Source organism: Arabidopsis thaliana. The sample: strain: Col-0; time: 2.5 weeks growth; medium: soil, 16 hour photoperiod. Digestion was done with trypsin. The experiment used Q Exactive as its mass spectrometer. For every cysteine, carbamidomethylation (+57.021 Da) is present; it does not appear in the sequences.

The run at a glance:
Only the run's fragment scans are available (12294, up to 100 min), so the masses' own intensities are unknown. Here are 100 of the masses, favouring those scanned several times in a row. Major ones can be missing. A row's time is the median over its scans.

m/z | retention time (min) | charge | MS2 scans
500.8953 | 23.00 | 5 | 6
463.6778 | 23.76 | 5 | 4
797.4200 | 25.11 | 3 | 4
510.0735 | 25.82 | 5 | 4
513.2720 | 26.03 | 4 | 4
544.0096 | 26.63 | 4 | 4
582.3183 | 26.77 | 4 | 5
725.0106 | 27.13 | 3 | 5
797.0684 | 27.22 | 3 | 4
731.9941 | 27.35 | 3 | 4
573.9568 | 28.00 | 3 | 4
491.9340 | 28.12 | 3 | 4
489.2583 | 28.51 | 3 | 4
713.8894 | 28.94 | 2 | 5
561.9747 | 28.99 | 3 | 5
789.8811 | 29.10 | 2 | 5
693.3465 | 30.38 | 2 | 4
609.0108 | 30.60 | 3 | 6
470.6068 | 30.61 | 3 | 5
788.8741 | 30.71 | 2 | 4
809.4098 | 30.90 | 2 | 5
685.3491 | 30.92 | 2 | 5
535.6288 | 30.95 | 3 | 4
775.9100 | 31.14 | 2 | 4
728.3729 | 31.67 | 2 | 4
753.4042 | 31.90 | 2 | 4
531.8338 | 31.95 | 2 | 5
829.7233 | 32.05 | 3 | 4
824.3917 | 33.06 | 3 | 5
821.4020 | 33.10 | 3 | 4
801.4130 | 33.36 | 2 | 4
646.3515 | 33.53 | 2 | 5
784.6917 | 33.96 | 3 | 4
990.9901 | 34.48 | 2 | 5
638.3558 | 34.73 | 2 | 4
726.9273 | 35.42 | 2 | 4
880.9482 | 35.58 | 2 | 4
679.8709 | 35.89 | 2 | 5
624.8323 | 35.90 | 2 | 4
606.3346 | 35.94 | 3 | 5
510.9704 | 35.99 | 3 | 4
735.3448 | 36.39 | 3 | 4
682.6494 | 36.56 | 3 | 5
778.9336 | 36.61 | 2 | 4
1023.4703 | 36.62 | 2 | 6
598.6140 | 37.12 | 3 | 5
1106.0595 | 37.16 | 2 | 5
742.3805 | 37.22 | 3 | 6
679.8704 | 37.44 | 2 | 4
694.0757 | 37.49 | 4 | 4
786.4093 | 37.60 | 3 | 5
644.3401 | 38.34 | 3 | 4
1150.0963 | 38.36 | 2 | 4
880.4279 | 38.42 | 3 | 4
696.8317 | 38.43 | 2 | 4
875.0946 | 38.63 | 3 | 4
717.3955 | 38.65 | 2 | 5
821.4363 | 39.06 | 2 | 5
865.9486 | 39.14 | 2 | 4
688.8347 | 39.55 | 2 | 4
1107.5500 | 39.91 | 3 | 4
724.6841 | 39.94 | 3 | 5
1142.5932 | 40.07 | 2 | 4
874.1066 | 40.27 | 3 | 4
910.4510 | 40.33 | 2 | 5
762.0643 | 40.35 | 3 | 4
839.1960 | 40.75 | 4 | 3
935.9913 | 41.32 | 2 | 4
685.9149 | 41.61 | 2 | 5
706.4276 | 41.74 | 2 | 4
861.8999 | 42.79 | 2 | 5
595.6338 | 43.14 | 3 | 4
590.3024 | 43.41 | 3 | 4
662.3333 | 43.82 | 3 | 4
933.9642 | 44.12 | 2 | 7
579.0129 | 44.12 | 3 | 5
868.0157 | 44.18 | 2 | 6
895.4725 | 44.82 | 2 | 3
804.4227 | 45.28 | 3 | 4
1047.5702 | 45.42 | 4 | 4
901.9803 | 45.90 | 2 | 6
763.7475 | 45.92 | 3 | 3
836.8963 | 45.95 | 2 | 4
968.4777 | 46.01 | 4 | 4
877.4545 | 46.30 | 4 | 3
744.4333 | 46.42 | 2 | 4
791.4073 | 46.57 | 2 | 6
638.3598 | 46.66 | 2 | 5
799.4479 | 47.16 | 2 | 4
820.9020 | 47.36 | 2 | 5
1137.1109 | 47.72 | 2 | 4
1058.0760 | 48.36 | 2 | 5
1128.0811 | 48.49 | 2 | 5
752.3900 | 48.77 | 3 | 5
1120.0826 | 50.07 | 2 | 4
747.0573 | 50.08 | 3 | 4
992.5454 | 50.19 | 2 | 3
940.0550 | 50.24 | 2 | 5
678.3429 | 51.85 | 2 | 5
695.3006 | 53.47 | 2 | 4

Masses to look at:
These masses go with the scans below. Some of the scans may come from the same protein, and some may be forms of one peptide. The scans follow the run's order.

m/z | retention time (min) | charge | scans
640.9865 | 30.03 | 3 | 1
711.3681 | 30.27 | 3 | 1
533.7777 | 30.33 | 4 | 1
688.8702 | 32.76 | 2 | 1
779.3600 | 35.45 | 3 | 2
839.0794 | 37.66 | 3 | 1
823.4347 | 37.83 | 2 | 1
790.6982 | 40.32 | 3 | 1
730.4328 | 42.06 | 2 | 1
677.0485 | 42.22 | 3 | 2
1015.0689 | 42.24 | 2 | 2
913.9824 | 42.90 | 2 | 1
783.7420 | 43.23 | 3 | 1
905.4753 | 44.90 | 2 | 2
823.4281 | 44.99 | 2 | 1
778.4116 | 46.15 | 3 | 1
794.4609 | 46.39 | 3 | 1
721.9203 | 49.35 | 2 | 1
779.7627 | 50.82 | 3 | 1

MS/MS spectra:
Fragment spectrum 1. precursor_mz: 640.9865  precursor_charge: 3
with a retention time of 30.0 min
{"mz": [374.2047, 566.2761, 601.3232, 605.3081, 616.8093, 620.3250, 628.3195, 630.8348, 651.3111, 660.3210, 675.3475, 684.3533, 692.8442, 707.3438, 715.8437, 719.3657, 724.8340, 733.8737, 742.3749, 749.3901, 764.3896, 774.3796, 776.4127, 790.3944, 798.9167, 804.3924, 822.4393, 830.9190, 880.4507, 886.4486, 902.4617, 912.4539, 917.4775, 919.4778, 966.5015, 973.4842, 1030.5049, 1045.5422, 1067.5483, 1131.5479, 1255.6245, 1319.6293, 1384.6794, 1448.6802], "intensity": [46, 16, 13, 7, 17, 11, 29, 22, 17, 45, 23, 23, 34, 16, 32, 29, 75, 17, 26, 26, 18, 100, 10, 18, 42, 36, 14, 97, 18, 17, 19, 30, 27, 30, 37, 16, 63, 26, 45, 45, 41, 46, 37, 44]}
Peak identities: 749.3901 (y6), 886.4486 (y7 +H), 973.4842 (y8 +S), 1030.5049 (y9 +G), 1131.5479 (y10 +T), 566.2761 (y10(2+)), 616.8093 (y11(2+) +T), 1319.6293 (y12 +S), 660.3210 (y12(2+)), 1448.6802 (y13 +E), 724.8340 (y13(2+)), 774.3796 (y14(2+) +V), 830.9190 (y15(2+) +L), 912.4539 (y16(2+) +Y), 374.2047 (b3 +PYL), 790.3944 (b7), 966.5015 (y9-CH4SO), 1067.5483 (y10-CH4SO), 628.3195 (y12-CH4SO(2+)), 651.3111 (y12-H2O(2+)), 1384.6794 (y13-CH4SO), 692.8442 (y13-CH4SO(2+)), 715.8437 (y13-H2O(2+)), 742.3749 (y14-CH4SO(2+)), 798.9167 (y15-CH4SO(2+)), 880.4507 (y16-CH4SO(2+))
Best match: PYLVESTTGSHDLQM[+15.9949]VK (very high)
From: Prohibitin-2, mitochondrial (PHB2, Q9ZNT7)

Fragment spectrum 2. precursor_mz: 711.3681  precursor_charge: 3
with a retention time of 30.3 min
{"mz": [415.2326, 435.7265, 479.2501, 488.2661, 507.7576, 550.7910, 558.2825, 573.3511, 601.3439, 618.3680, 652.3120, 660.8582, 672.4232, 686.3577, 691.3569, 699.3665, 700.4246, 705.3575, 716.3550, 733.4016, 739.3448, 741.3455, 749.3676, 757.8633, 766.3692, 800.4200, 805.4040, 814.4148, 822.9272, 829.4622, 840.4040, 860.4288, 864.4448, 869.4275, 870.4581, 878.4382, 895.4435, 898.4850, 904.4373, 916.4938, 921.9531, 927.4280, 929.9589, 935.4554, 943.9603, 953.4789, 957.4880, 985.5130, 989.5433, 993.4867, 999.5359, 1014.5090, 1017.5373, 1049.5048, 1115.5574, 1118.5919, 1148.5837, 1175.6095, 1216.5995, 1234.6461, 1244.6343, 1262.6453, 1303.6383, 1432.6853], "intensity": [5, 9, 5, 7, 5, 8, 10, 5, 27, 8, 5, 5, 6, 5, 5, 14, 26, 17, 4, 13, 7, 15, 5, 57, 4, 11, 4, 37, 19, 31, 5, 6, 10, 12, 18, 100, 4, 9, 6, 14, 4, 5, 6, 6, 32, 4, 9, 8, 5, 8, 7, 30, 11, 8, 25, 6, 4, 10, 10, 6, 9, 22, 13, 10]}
Peak identities: 618.3680 (y5), 733.4016 (y6 +D), 870.4581 (y7 +H), 435.7265 (y7(2+)), 957.4880 (y8 +S), 479.2501 (y8(2+)), 1014.5090 (y9 +G), 507.7576 (y9(2+)), 1115.5574 (y10 +T), 558.2825 (y10(2+)), 1216.5995 (y11 +T), 1303.6383 (y12 +S), 652.3120 (y12(2+)), 1432.6853 (y13 +E), 766.3692 (y14(2+) +V), 822.9272 (y15(2+) +L), 904.4373 (y16(2+) +Y), 488.2661 (b4), 601.3439 (b5 +L), 700.4246 (b6 +V), 829.4622 (b7 +E), 415.2326 (b7(2+)), 916.4938 (b8 +S), 1017.5373 (b9 +T), 1118.5919 (b10 +T), 1175.6095 (b11 +G), 1262.6453 (b12 +S), 757.8633 (b14(2+) +HD), 814.4148 (b15(2+) +L), 878.4382 (b16(2+) +Q), 943.9603 (b17(2+) +M), 993.4867 (b18(2+) +V), 716.3550 (y6-NH3), 895.4435 (y16-H2O(2+)), 898.4850 (b8-H2O), 999.5359 (b9-H2O), 550.7910 (b10-H2O(2+)), 1244.6343 (b12-H2O), 691.3569 (b13-H2O(2+)), 749.3676 (b14-NH3(2+)), 805.4040 (b15-H2O(2+)), 869.4275 (b16-H2O(2+)), 935.4554 (b17-NH3(2+)), 573.3511 (a5), 672.4232 (a6), 989.5433 (a9), 1234.6461 (a12), 705.3575 (prec-H2O(3+))
Best match: ARPYLVESTTGSHDLQMVK (very high)
From: Prohibitin-2, mitochondrial (PHB2, Q9ZNT7)

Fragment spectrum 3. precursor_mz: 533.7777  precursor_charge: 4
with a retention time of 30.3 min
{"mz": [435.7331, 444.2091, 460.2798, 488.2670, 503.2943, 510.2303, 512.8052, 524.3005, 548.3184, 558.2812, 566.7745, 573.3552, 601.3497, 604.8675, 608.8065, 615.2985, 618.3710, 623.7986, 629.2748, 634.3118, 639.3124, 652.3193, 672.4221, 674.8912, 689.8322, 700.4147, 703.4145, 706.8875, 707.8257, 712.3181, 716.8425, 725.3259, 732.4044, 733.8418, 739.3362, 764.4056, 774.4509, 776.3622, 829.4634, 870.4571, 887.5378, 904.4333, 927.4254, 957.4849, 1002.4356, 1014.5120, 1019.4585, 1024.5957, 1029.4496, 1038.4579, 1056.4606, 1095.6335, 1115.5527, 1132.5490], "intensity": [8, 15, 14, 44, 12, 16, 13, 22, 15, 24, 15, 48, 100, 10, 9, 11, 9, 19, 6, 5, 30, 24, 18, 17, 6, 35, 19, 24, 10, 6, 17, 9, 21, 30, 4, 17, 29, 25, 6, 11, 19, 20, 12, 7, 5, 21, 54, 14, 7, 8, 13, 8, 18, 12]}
The same neutral mass as scan 2, at another charge and at about the same time. Shared peaks include that scan's y5, y7, y7(2+), y8, y9, y10, y10(2+) and y12(2+).
Peak identities: 618.3710 (y5), 870.4571 (y7 +HD), 435.7331 (y7(2+)), 957.4849 (y8 +S), 1014.5120 (y9 +G), 1115.5527 (y10 +T), 558.2812 (y10(2+)), 608.8065 (y11(2+) +T), 652.3193 (y12(2+) +S), 716.8425 (y13(2+) +E), 488.2670 (b4), 601.3497 (b5 +L), 700.4147 (b6 +V), 829.4634 (b7 +E), 707.8257 (y13-H2O(2+)), 573.3552 (a5), 672.4221 (a6)
Best match: ARPYLVESTTGSHDLQMVK (very high)
From: Prohibitin-2, mitochondrial (PHB2, Q9ZNT7)
Likely co-fragmented peptide: ADGM[+15.9949]IAHLASLAEKR (3+, m/z 533.62): 503.2943 (y4), 703.4145 (y6), 774.4509 (y7), 887.5378 (y8), 1024.5957 (y9), 1095.6335 (y10)

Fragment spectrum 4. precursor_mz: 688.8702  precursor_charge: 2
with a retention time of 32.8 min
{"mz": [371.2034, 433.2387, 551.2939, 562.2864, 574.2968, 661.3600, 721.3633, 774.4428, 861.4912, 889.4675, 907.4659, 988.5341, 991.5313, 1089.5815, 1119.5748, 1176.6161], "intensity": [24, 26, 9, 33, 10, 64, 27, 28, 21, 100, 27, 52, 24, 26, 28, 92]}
Peak identities: 433.2387 (y4), 562.2864 (y5 +E), 661.3600 (y6 +V), 774.4428 (y7 +I), 889.4675 (y8 +D), 988.5341 (y9 +V), 1089.5815 (y10 +T), 1176.6161 (y11 +S)
Best match: SLSTVDIVEAQSK (very high)
From: NAD(P)H-quinone oxidoreductase subunit 1, chloroplastic (ndhA, Q37165)

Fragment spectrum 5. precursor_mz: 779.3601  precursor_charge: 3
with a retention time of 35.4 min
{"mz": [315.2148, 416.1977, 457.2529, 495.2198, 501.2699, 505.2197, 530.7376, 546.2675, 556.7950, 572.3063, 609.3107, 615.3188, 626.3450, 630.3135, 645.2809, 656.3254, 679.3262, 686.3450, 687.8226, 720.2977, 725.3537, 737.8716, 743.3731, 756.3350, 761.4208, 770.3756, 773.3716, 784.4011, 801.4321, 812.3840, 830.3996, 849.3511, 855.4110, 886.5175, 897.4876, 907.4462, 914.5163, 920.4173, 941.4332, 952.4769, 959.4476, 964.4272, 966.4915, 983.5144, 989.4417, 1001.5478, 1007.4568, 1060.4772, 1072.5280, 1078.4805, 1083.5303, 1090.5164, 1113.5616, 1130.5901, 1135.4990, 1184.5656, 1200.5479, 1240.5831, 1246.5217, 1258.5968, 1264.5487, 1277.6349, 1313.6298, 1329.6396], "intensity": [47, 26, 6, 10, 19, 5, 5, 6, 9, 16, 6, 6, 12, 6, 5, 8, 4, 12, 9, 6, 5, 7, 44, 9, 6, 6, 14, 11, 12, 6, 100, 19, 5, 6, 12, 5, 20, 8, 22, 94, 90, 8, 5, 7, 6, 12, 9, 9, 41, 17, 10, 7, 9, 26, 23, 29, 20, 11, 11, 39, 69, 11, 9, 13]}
Peak identities: 501.2699 (y5), 572.3063 (y6 +A), 686.3450 (y7 +N), 743.3731 (y8 +G), 830.3996 (y9 +S), 959.4476 (y10 +E), 1072.5280 (y11 +L), 1258.5968 (y13 +GE), 1329.6396 (y14 +A), 416.1977 (b4), 773.3716 (b7 +PIM[+15.9949]), 920.4173 (b8 +M[+15.9949]), 1078.4805 (b10 +SA), 1135.4990 (b11 +G), 1264.5487 (b12 +E), 725.3537 (y8-H2O), 812.3840 (y9-H2O), 941.4332 (y10-H2O), 1240.5831 (y13-H2O), 609.3107 (b6-NH3), 989.4417 (b9-H2O), 1060.4772 (b10-H2O), 1200.5479 (b12-CH4SO), 1246.5217 (b12-H2O), 1313.6298 (b13-CH4SO), 505.2197 (PIM[+15.9949]M[+15.9949] internal)
Best match: MGINPIM[+15.9949]M[+15.9949]SAGELESGNAGEPAK (very high)
From: Ribulose bisphosphate carboxylase/oxygenase activase, chloroplastic (RCA, P10896)

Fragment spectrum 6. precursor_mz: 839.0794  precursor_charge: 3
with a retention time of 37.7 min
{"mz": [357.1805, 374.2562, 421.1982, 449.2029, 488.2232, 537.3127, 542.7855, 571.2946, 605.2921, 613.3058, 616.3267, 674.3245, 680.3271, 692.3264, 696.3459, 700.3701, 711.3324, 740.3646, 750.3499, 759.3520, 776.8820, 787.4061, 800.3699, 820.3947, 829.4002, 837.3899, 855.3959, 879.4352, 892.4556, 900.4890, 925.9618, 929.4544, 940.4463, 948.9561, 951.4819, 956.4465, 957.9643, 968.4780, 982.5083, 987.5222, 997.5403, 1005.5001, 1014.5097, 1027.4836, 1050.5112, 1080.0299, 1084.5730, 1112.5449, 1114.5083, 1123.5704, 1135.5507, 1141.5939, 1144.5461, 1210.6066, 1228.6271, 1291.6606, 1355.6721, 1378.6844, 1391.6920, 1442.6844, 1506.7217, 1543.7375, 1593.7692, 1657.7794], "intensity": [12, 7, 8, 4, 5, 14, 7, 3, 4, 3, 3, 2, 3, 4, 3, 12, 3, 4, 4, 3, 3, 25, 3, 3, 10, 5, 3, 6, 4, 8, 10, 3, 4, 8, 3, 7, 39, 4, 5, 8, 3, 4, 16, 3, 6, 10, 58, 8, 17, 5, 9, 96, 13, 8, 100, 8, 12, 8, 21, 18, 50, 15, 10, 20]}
Peak identities: 680.3271 (y5), 956.4465 (y7 +FE), 1027.4836 (y8 +A), 1114.5083 (y9 +S), 1355.6721 (y12 +GAL), 1442.6844 (y13 +S), 1543.7375 (y14 +T), 1657.7794 (y15 +N), 829.4002 (y15(2+)), 929.4544 (y17(2+) +TV), 957.9643 (y18(2+) +G), 1014.5097 (y19(2+) +I), 1080.0299 (y20(2+) +M), 1144.5461 (y21(2+) +E), 357.1805 (b3 +VQE), 488.2232 (b4 +M), 982.5083 (b19(2+)), 1050.5112 (y9-CH4SO), 605.2921 (y10-H2O(2+)), 1291.6606 (y12-CH4SO), 820.3947 (y15-H2O(2+)), 925.9618 (y18-CH4SO(2+)), 948.9561 (y18-H2O(2+)), 1005.5001 (y19-H2O(2+)), 1112.5449 (y21-CH4SO(2+)), 1135.5507 (y21-H2O(2+))
Best match: VQEMIGTVNTSGALSAFEKM[+15.9949]EEK (very high)
From: Membrane-associated protein VIPP1, chloroplastic (VIPP1, O80796)
Likely co-fragmented peptide: AVDYSGPSLSYYINK (2+, m/z 838.91): 449.2029 (b4), 700.3701 (y5), 787.4061 (y6), 900.4890 (y7), 987.5222 (y8), 1084.5730 (y9), 1141.5939 (y10), 1228.6271 (y11), 1391.6920 (y12), 1506.7217 (y13)

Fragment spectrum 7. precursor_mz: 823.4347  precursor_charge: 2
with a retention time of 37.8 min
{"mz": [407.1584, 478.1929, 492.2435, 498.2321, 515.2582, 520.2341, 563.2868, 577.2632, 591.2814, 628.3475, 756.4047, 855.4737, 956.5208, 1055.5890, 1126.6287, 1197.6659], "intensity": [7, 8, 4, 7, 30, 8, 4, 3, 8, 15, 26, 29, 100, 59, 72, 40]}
Peak identities: 591.2814 (y6), 756.4047 (b5), 855.4737 (b6 +V), 956.5208 (b7 +T), 1055.5890 (b8 +V)
Best match: WHRYLVTVTGNDGK (high)
From: Serine/threonine-protein phosphatase (AT9943_LOCUS14703, A0A7G2EUM2)

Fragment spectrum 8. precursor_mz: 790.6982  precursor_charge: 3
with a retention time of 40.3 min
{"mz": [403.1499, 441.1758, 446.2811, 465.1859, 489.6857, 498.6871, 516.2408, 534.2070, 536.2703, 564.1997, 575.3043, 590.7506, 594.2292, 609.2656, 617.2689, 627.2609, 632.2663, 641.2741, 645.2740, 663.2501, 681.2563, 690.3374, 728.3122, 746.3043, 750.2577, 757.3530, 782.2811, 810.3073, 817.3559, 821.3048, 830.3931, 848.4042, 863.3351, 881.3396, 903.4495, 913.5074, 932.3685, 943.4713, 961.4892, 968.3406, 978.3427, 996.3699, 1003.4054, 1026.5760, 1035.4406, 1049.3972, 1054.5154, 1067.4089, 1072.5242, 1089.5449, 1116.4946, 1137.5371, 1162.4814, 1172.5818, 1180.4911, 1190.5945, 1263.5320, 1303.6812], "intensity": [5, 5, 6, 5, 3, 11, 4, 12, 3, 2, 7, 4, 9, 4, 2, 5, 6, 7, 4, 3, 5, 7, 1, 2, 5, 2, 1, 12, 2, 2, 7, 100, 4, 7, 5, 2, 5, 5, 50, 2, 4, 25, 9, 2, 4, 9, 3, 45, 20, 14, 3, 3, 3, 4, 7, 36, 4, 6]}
Peak identities: 575.3043 (y5), 690.3374 (y6 +D), 848.4042 (y8 +GT), 961.4892 (y9 +I), 1089.5449 (y10 +Q), 1190.5945 (y11 +T), 1303.6812 (y12 +L), 465.1859 (b4), 594.2292 (b5 +E), 681.2563 (b6 +S), 810.3073 (b7 +E), 881.3396 (b8 +A), 996.3699 (b9 +D), 1067.4089 (b10 +A), 1180.4911 (b11 +L), 830.3931 (y8-H2O), 943.4713 (y9-H2O), 1072.5242 (y10-NH3), 536.2703 (y10-H2O(2+)), 1172.5818 (y11-H2O), 663.2501 (b6-H2O), 746.3043 (b7-CH4SO), 863.3351 (b8-H2O), 932.3685 (b9-CH4SO), 1003.4054 (b10-CH4SO), 1049.3972 (b10-H2O), 1116.4946 (b11-CH4SO), 1162.4814 (b11-H2O), 1263.5320 (b12-H2O), 403.1499 (SEAD internal)
Best match: VM[+15.9949]AM[+15.9949]ESEADALTQIGTDELEGK (very high)
From: Membrane-associated protein VIPP1, chloroplastic (VIPP1, O80796)

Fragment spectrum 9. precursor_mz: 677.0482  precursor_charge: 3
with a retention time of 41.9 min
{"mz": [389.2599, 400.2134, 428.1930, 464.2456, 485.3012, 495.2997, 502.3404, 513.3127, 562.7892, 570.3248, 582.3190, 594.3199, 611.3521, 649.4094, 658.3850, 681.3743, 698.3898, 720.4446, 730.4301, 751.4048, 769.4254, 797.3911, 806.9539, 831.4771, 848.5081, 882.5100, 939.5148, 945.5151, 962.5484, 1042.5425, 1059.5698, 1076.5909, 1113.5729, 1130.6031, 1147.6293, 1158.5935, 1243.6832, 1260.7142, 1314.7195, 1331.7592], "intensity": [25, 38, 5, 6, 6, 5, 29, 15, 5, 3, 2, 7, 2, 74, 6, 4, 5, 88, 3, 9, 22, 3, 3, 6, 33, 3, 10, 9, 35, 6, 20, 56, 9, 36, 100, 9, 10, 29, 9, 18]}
Peak identities: 389.2599 (y3 +TLR), 502.3404 (y4 +I), 649.4094 (y5 +F), 720.4446 (y6 +A), 848.5081 (y7 +Q), 962.5484 (y8 +N), 1076.5909 (y9 +N), 1147.6293 (y10 +A), 1260.7142 (y11 +I), 1331.7592 (y12 +A), 400.2134 (b4), 513.3127 (b5 +I), 570.3248 (b6 +G), 698.3898 (b7 +Q), 769.4254 (b8 +A), 882.5100 (b9 +I), 831.4771 (y7-NH3), 945.5151 (y8-NH3), 1059.5698 (y9-NH3), 1130.6031 (y10-NH3), 1243.6832 (y11-NH3), 1314.7195 (y12-NH3), 806.9539 (y15-NH3(2+)), 495.2997 (b5-H2O), 751.4048 (b8-H2O), 428.1930 (ANNQ internal)
Best match: SAQLIGQAIANNQAFITLR (high) / SAQLIGQAIANNQAFLTLR (very low)
Leucine and isoleucine cannot be told apart here.
From: Prohibitin-2, mitochondrial (PHB2, Q9ZNT7) (or a close relative)

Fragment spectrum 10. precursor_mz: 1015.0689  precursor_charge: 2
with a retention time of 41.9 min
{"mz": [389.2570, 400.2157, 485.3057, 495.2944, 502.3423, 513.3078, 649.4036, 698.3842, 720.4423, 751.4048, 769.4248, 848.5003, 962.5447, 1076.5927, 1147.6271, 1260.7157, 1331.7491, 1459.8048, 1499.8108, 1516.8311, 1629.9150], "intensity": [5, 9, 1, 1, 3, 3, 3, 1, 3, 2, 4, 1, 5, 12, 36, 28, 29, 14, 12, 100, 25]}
The same neutral mass as scan 9, in a different charge state and at about the same time. Recurring here: that scan's y5, y6, y7, y8, y9, y10, y11 and y12.
Peak identities: 389.2570 (y3 +TLR), 502.3423 (y4 +I), 649.4036 (y5 +F), 720.4423 (y6 +A), 848.5003 (y7 +Q), 962.5447 (y8 +N), 1076.5927 (y9 +N), 1147.6271 (y10 +A), 1260.7157 (y11 +I), 1331.7491 (y12 +A), 1459.8048 (y13 +Q), 1516.8311 (y14 +G), 1629.9150 (y15 +I), 400.2157 (b4), 513.3078 (b5 +I), 698.3842 (b7 +GQ), 769.4248 (b8 +A), 485.3057 (y4-NH3), 1499.8108 (y14-NH3), 495.2944 (b5-H2O), 751.4048 (b8-H2O)
Best match: SAQLIGQAIANNQAFITLR (high) / SAQLIGQAIANNQAFLTLR (very low)
Leucine and isoleucine cannot be told apart here.
From: Prohibitin-2, mitochondrial (PHB2, Q9ZNT7) (or a close relative)

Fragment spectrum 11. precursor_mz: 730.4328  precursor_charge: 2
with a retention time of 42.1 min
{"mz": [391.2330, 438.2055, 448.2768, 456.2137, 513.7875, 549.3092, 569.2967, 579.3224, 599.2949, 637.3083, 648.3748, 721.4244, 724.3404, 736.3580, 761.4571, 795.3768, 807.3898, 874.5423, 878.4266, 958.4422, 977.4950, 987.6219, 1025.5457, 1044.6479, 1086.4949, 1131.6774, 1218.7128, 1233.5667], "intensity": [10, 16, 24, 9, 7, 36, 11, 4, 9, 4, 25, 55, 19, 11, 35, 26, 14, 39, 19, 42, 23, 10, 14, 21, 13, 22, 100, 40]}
Peak identities: 391.2330 (y3 +PFK), 549.3092 (y5 +TG), 648.3748 (y6 +V), 761.4571 (y7 +L), 874.5423 (y8 +L), 987.6219 (y9 +L), 1044.6479 (y10 +G), 1131.6774 (y11 +S), 1218.7128 (y12 +S), 456.2137 (b5-NH3), 569.2967 (b6-NH3), 721.4244 (prec-H2O(2+))
Best match: QLSSGLLLVTGPFK (very high)
From: Large ribosomal subunit protein eL6z (RPL6A, Q9FZ76)
Likely co-fragmented peptide: FGQEEETYNIVAAHGYFGR (3+, m/z 730.01): 599.2949 (y5), 736.3580 (y6), 807.3898 (y7), 878.4266 (y8), 977.4950 (y9)

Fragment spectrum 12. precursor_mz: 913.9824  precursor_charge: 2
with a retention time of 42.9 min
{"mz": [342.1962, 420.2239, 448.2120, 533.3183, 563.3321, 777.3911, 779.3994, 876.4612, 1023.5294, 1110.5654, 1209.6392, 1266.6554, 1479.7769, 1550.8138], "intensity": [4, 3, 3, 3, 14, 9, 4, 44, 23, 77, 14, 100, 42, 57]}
Peak identities: 563.3321 (y4), 779.3994 (y6 +TD), 876.4612 (y7 +P), 1023.5294 (y8 +F), 1110.5654 (y9 +S), 1209.6392 (y10 +V), 1266.6554 (y11 +G), 1479.7769 (y14 +GGV), 1550.8138 (y15 +A)
Best match: YIAGGVGVSFPTDQLFR (very high)
From: Probable sodium/metabolite cotransporter BASS4, chloroplastic (BASS4, F4IZC4)

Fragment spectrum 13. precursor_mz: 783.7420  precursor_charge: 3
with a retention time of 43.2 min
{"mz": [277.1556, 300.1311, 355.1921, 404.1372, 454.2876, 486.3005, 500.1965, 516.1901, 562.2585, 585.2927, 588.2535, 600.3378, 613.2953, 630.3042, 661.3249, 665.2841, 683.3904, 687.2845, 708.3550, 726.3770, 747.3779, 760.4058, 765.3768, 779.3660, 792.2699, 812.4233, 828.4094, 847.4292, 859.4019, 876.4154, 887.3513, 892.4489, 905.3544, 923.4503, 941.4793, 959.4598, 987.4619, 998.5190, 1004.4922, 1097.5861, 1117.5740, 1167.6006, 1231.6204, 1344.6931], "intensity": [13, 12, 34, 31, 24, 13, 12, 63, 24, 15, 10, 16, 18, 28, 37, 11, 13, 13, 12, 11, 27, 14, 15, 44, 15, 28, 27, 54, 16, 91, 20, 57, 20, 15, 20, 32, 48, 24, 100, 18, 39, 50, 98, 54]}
Peak identities: 486.3005 (y4), 600.3378 (y5 +N), 747.3779 (y6 +M[+15.9949]), 876.4154 (y7 +E), 1004.4922 (y8 +Q), 1117.5740 (y9 +L), 1231.6204 (y10 +N), 1344.6931 (y11 +L), 779.3660 (b7), 892.4489 (b8 +L), 355.1921 (y3-H2O), 812.4233 (y7-CH4SO), 859.4019 (y7-NH3), 987.4619 (y8-NH3), 277.1556 (YL internal)
Best match: VYLSSNDLLLNLQEM[+15.9949]NLEPK (high)
From: Prohibitin-2, mitochondrial (PHB2, Q9ZNT7)

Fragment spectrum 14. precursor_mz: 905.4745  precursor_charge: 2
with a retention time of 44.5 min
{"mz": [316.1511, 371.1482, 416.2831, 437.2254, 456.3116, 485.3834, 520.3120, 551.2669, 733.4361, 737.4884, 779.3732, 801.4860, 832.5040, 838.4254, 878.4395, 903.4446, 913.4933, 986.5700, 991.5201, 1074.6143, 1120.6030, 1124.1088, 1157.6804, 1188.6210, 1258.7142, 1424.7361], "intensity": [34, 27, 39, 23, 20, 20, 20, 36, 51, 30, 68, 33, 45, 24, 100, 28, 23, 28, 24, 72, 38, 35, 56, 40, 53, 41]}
Peak identities: 416.2831 (y4), 733.4361 (y7 +SMV), 832.5040 (y8 +V), 1074.6143 (y10 +EI), 316.1511 (b3 +VTD), 1258.7142 (y12-CH4SO)
Best match: VTDATTM[+15.9949]EIVSMVLVGK (high)
From: Acetylglutamate kinase, chloroplastic (NAGK, Q9SCL7)

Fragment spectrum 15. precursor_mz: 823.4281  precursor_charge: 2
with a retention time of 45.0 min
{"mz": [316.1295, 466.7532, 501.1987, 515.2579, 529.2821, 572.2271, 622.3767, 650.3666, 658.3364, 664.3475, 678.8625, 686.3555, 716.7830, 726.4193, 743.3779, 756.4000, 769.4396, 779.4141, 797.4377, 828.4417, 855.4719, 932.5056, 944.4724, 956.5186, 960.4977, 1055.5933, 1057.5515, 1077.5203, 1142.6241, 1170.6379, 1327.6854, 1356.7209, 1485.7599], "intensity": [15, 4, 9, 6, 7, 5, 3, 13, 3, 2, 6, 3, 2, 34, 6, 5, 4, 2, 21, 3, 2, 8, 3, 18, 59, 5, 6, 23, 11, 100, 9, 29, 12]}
Same precursor as scan 7, but 7 min later. The peaks in common include that scan's b5, b6, b7 and b8.
Peak identities: 756.4000 (b5), 855.4719 (b6 +V), 956.5186 (b7 +T), 1055.5933 (b8 +V), 1327.6854 (b11 +TGN), 664.3475 (b11(2+))
Best match: WHRYLVTVTGNDGK (high)
From: Serine/threonine-protein phosphatase (AT9943_LOCUS14703, A0A7G2EUM2)

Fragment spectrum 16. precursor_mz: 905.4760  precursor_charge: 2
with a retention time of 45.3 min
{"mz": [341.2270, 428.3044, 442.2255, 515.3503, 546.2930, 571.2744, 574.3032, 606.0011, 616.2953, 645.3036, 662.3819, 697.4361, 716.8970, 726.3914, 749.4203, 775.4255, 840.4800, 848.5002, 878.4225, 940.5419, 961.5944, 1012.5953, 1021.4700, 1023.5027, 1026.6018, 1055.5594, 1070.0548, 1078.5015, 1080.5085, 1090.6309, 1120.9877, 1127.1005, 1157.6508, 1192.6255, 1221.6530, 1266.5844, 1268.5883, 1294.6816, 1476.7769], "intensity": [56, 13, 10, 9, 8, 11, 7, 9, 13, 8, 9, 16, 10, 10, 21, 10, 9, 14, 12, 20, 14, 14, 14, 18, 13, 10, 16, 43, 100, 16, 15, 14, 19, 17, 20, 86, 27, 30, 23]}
Peak identities: 515.3503 (y5), 662.3819 (y6 +M[+15.9949]), 749.4203 (y7 +S), 848.5002 (y8 +V), 1090.6309 (y10 +EI), 1221.6530 (y11 +M), 1157.6508 (y11-CH4SO), 1476.7769 (y14-H2O), 571.2744 (b6-H2O)
Best match: VTDATTMEIVSM[+15.9949]VLVGK (high)
From: Acetylglutamate kinase, chloroplastic (NAGK, Q9SCL7)

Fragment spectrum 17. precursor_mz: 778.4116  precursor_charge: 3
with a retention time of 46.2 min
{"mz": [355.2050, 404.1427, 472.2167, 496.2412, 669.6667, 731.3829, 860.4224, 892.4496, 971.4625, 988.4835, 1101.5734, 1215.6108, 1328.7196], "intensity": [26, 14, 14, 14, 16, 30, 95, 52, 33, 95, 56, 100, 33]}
Relative to scan 13, this peptide measures about 15.99 Da lighter. Shared peaks include scan 13's b8. Moved by the same mass: that scan's y6 to 731.3829, y7 to 860.4224, y8 to 988.4835, y9 to 1101.5734, y10 to 1215.6108.
Peak identities: 731.3829 (y6), 860.4224 (y7 +E), 988.4835 (y8 +Q), 1101.5734 (y9 +L), 1215.6108 (y10 +N), 892.4496 (b8), 355.2050 (y3-H2O), 971.4625 (y8-NH3), 1328.7196 (b12-NH3), 404.1427 (SSND internal)
Best match: VYLSSNDLLLNLQEMNLEPK (high)
From: Prohibitin-2, mitochondrial (PHB2, Q9ZNT7)

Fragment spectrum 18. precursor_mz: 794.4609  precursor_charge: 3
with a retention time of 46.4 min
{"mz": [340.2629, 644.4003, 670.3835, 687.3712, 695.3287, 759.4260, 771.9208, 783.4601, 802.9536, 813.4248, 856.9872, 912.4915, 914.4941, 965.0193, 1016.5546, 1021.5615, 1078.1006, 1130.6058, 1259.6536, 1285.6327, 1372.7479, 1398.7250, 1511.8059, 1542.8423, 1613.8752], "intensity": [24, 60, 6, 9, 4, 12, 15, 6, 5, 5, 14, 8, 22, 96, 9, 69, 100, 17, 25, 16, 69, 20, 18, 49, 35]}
Peak identities: 644.4003 (y6), 759.4260 (y7 +D), 1016.5546 (y9 +KE), 1130.6058 (y10 +N), 1259.6536 (y11 +E), 1372.7479 (y12 +L), 1542.8423 (y14 +GI), 771.9208 (y14(2+)), 1613.8752 (y15 +A), 856.9872 (y16(2+) +V), 914.4941 (y17(2+) +D), 965.0193 (y18(2+) +T), 1021.5615 (y19(2+) +L), 1078.1006 (y20(2+) +L), 340.2629 (b3 +LIL), 802.9536 (b15-H2O(2+))
Best match: LILLTDVAGILENKEDPSSLIK (very high)
From: Acetylglutamate kinase, chloroplastic (NAGK, Q9SCL7)

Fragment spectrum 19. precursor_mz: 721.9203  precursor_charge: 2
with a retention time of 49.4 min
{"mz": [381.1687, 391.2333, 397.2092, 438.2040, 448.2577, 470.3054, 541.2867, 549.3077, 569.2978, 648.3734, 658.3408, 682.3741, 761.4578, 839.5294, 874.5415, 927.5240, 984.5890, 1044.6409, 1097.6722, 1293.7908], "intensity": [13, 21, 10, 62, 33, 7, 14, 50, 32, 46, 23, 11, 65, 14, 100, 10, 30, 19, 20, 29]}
Relative to scan 11, this peptide measures about 17.03 Da lighter. The peaks in common include that scan's y3, y5, y6, y7, y8 and y10.
Peak identities: 391.2333 (y3 +PFK), 448.2577 (y4 +G), 549.3077 (y5 +T), 648.3734 (y6 +V), 761.4578 (y7 +L), 874.5415 (y8 +L), 1044.6409 (y10 +GL), 569.2978 (b6), 682.3741 (b7 +L), 438.2040 (b5-H2O)
Best match: [-17.0265]-QLSSGLLLVTGPFK (very high)
From: Large ribosomal subunit protein eL6z (RPL6A, Q9FZ76)

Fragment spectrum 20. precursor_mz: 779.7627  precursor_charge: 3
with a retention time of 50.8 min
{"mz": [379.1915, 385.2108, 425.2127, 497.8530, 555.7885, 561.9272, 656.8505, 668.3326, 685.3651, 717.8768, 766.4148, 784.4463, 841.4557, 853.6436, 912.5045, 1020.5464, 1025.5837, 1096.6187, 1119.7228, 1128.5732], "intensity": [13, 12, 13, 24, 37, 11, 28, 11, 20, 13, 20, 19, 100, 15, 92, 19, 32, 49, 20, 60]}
Peak identities: 425.2127 (y3 +YSR), 685.3651 (y5 +FL), 784.4463 (y6 +V), 841.4557 (y7 +G), 912.5045 (y8 +A), 1025.5837 (y9 +L), 1096.6187 (y10 +A), 1020.5464 (y20(2+)), 385.2108 (b4), 766.4148 (b8), 1128.5732 (b12), 668.3326 (y5-NH3)
Best match: TPVSPVNAFGTGIALAGVFLYSR (very high)
From: Phosphoenolpyruvate/phosphate translocator 1, chloroplastic (PPT1, Q8RXN3)

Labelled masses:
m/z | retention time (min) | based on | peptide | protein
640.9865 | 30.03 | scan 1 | PYLVESTTGSHDLQM[+15.9949]VK | PHB2
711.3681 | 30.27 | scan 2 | ARPYLVESTTGSHDLQMVK | PHB2
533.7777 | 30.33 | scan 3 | ARPYLVESTTGSHDLQMVK | PHB2
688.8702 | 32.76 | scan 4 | SLSTVDIVEAQSK | ndhA
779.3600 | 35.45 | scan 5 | MGINPIM[+15.9949]M[+15.9949]SAGELESGNAGEPAK | RCA
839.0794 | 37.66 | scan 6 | VQEMIGTVNTSGALSAFEKM[+15.9949]EEK | VIPP1
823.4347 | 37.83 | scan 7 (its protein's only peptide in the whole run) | WHRYLVTVTGNDGK | Serine/threonine-protein phosphatase (A0A7G2EUM2) (rests on one peptide)
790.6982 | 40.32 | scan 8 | VM[+15.9949]AM[+15.9949]ESEADALTQIGTDELEGK | VIPP1
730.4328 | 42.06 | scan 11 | QLSSGLLLVTGPFK | RPL6A
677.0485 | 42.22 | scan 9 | SAQLIGQAIANNQAFITLR | PHB2 (or a close relative)
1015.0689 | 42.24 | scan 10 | SAQLIGQAIANNQAFITLR | PHB2 (or a close relative)
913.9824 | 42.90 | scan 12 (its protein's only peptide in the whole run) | YIAGGVGVSFPTDQLFR | BASS4 (rests on one peptide)
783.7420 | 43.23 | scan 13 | VYLSSNDLLLNLQEM[+15.9949]NLEPK | PHB2
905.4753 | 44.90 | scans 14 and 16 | VTDATTMEIVSM[+15.9949]VLVGK | NAGK
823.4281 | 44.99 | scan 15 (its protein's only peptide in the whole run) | WHRYLVTVTGNDGK | Serine/threonine-protein phosphatase (A0A7G2EUM2) (rests on one peptide)
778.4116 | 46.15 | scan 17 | VYLSSNDLLLNLQEMNLEPK | PHB2
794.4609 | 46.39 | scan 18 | LILLTDVAGILENKEDPSSLIK | NAGK
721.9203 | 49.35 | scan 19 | [-17.0265]-QLSSGLLLVTGPFK | RPL6A
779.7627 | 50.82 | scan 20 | TPVSPVNAFGTGIALAGVFLYSR | PPT1

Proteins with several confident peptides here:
- Scans 1, 2, 3, 9, 10, 13 and 17: 4 peptides of Prohibitin-2, mitochondrial (PHB2, Q9ZNT7). These scans cover residues 80-98, 229-247 and 266-285 of its 286 residues. 1 of the peptides could also come from a close relative.
- Scans 6 and 8: 2 peptides of Membrane-associated protein VIPP1, chloroplastic (VIPP1, O80796). These scans cover residues 223-267 of its 330 residues.
- Scans 14, 16 and 18: 2 peptides of Acetylglutamate kinase, chloroplastic (NAGK, Q9SCL7). These scans cover residues 149-165 and 261-282 of its 347 residues.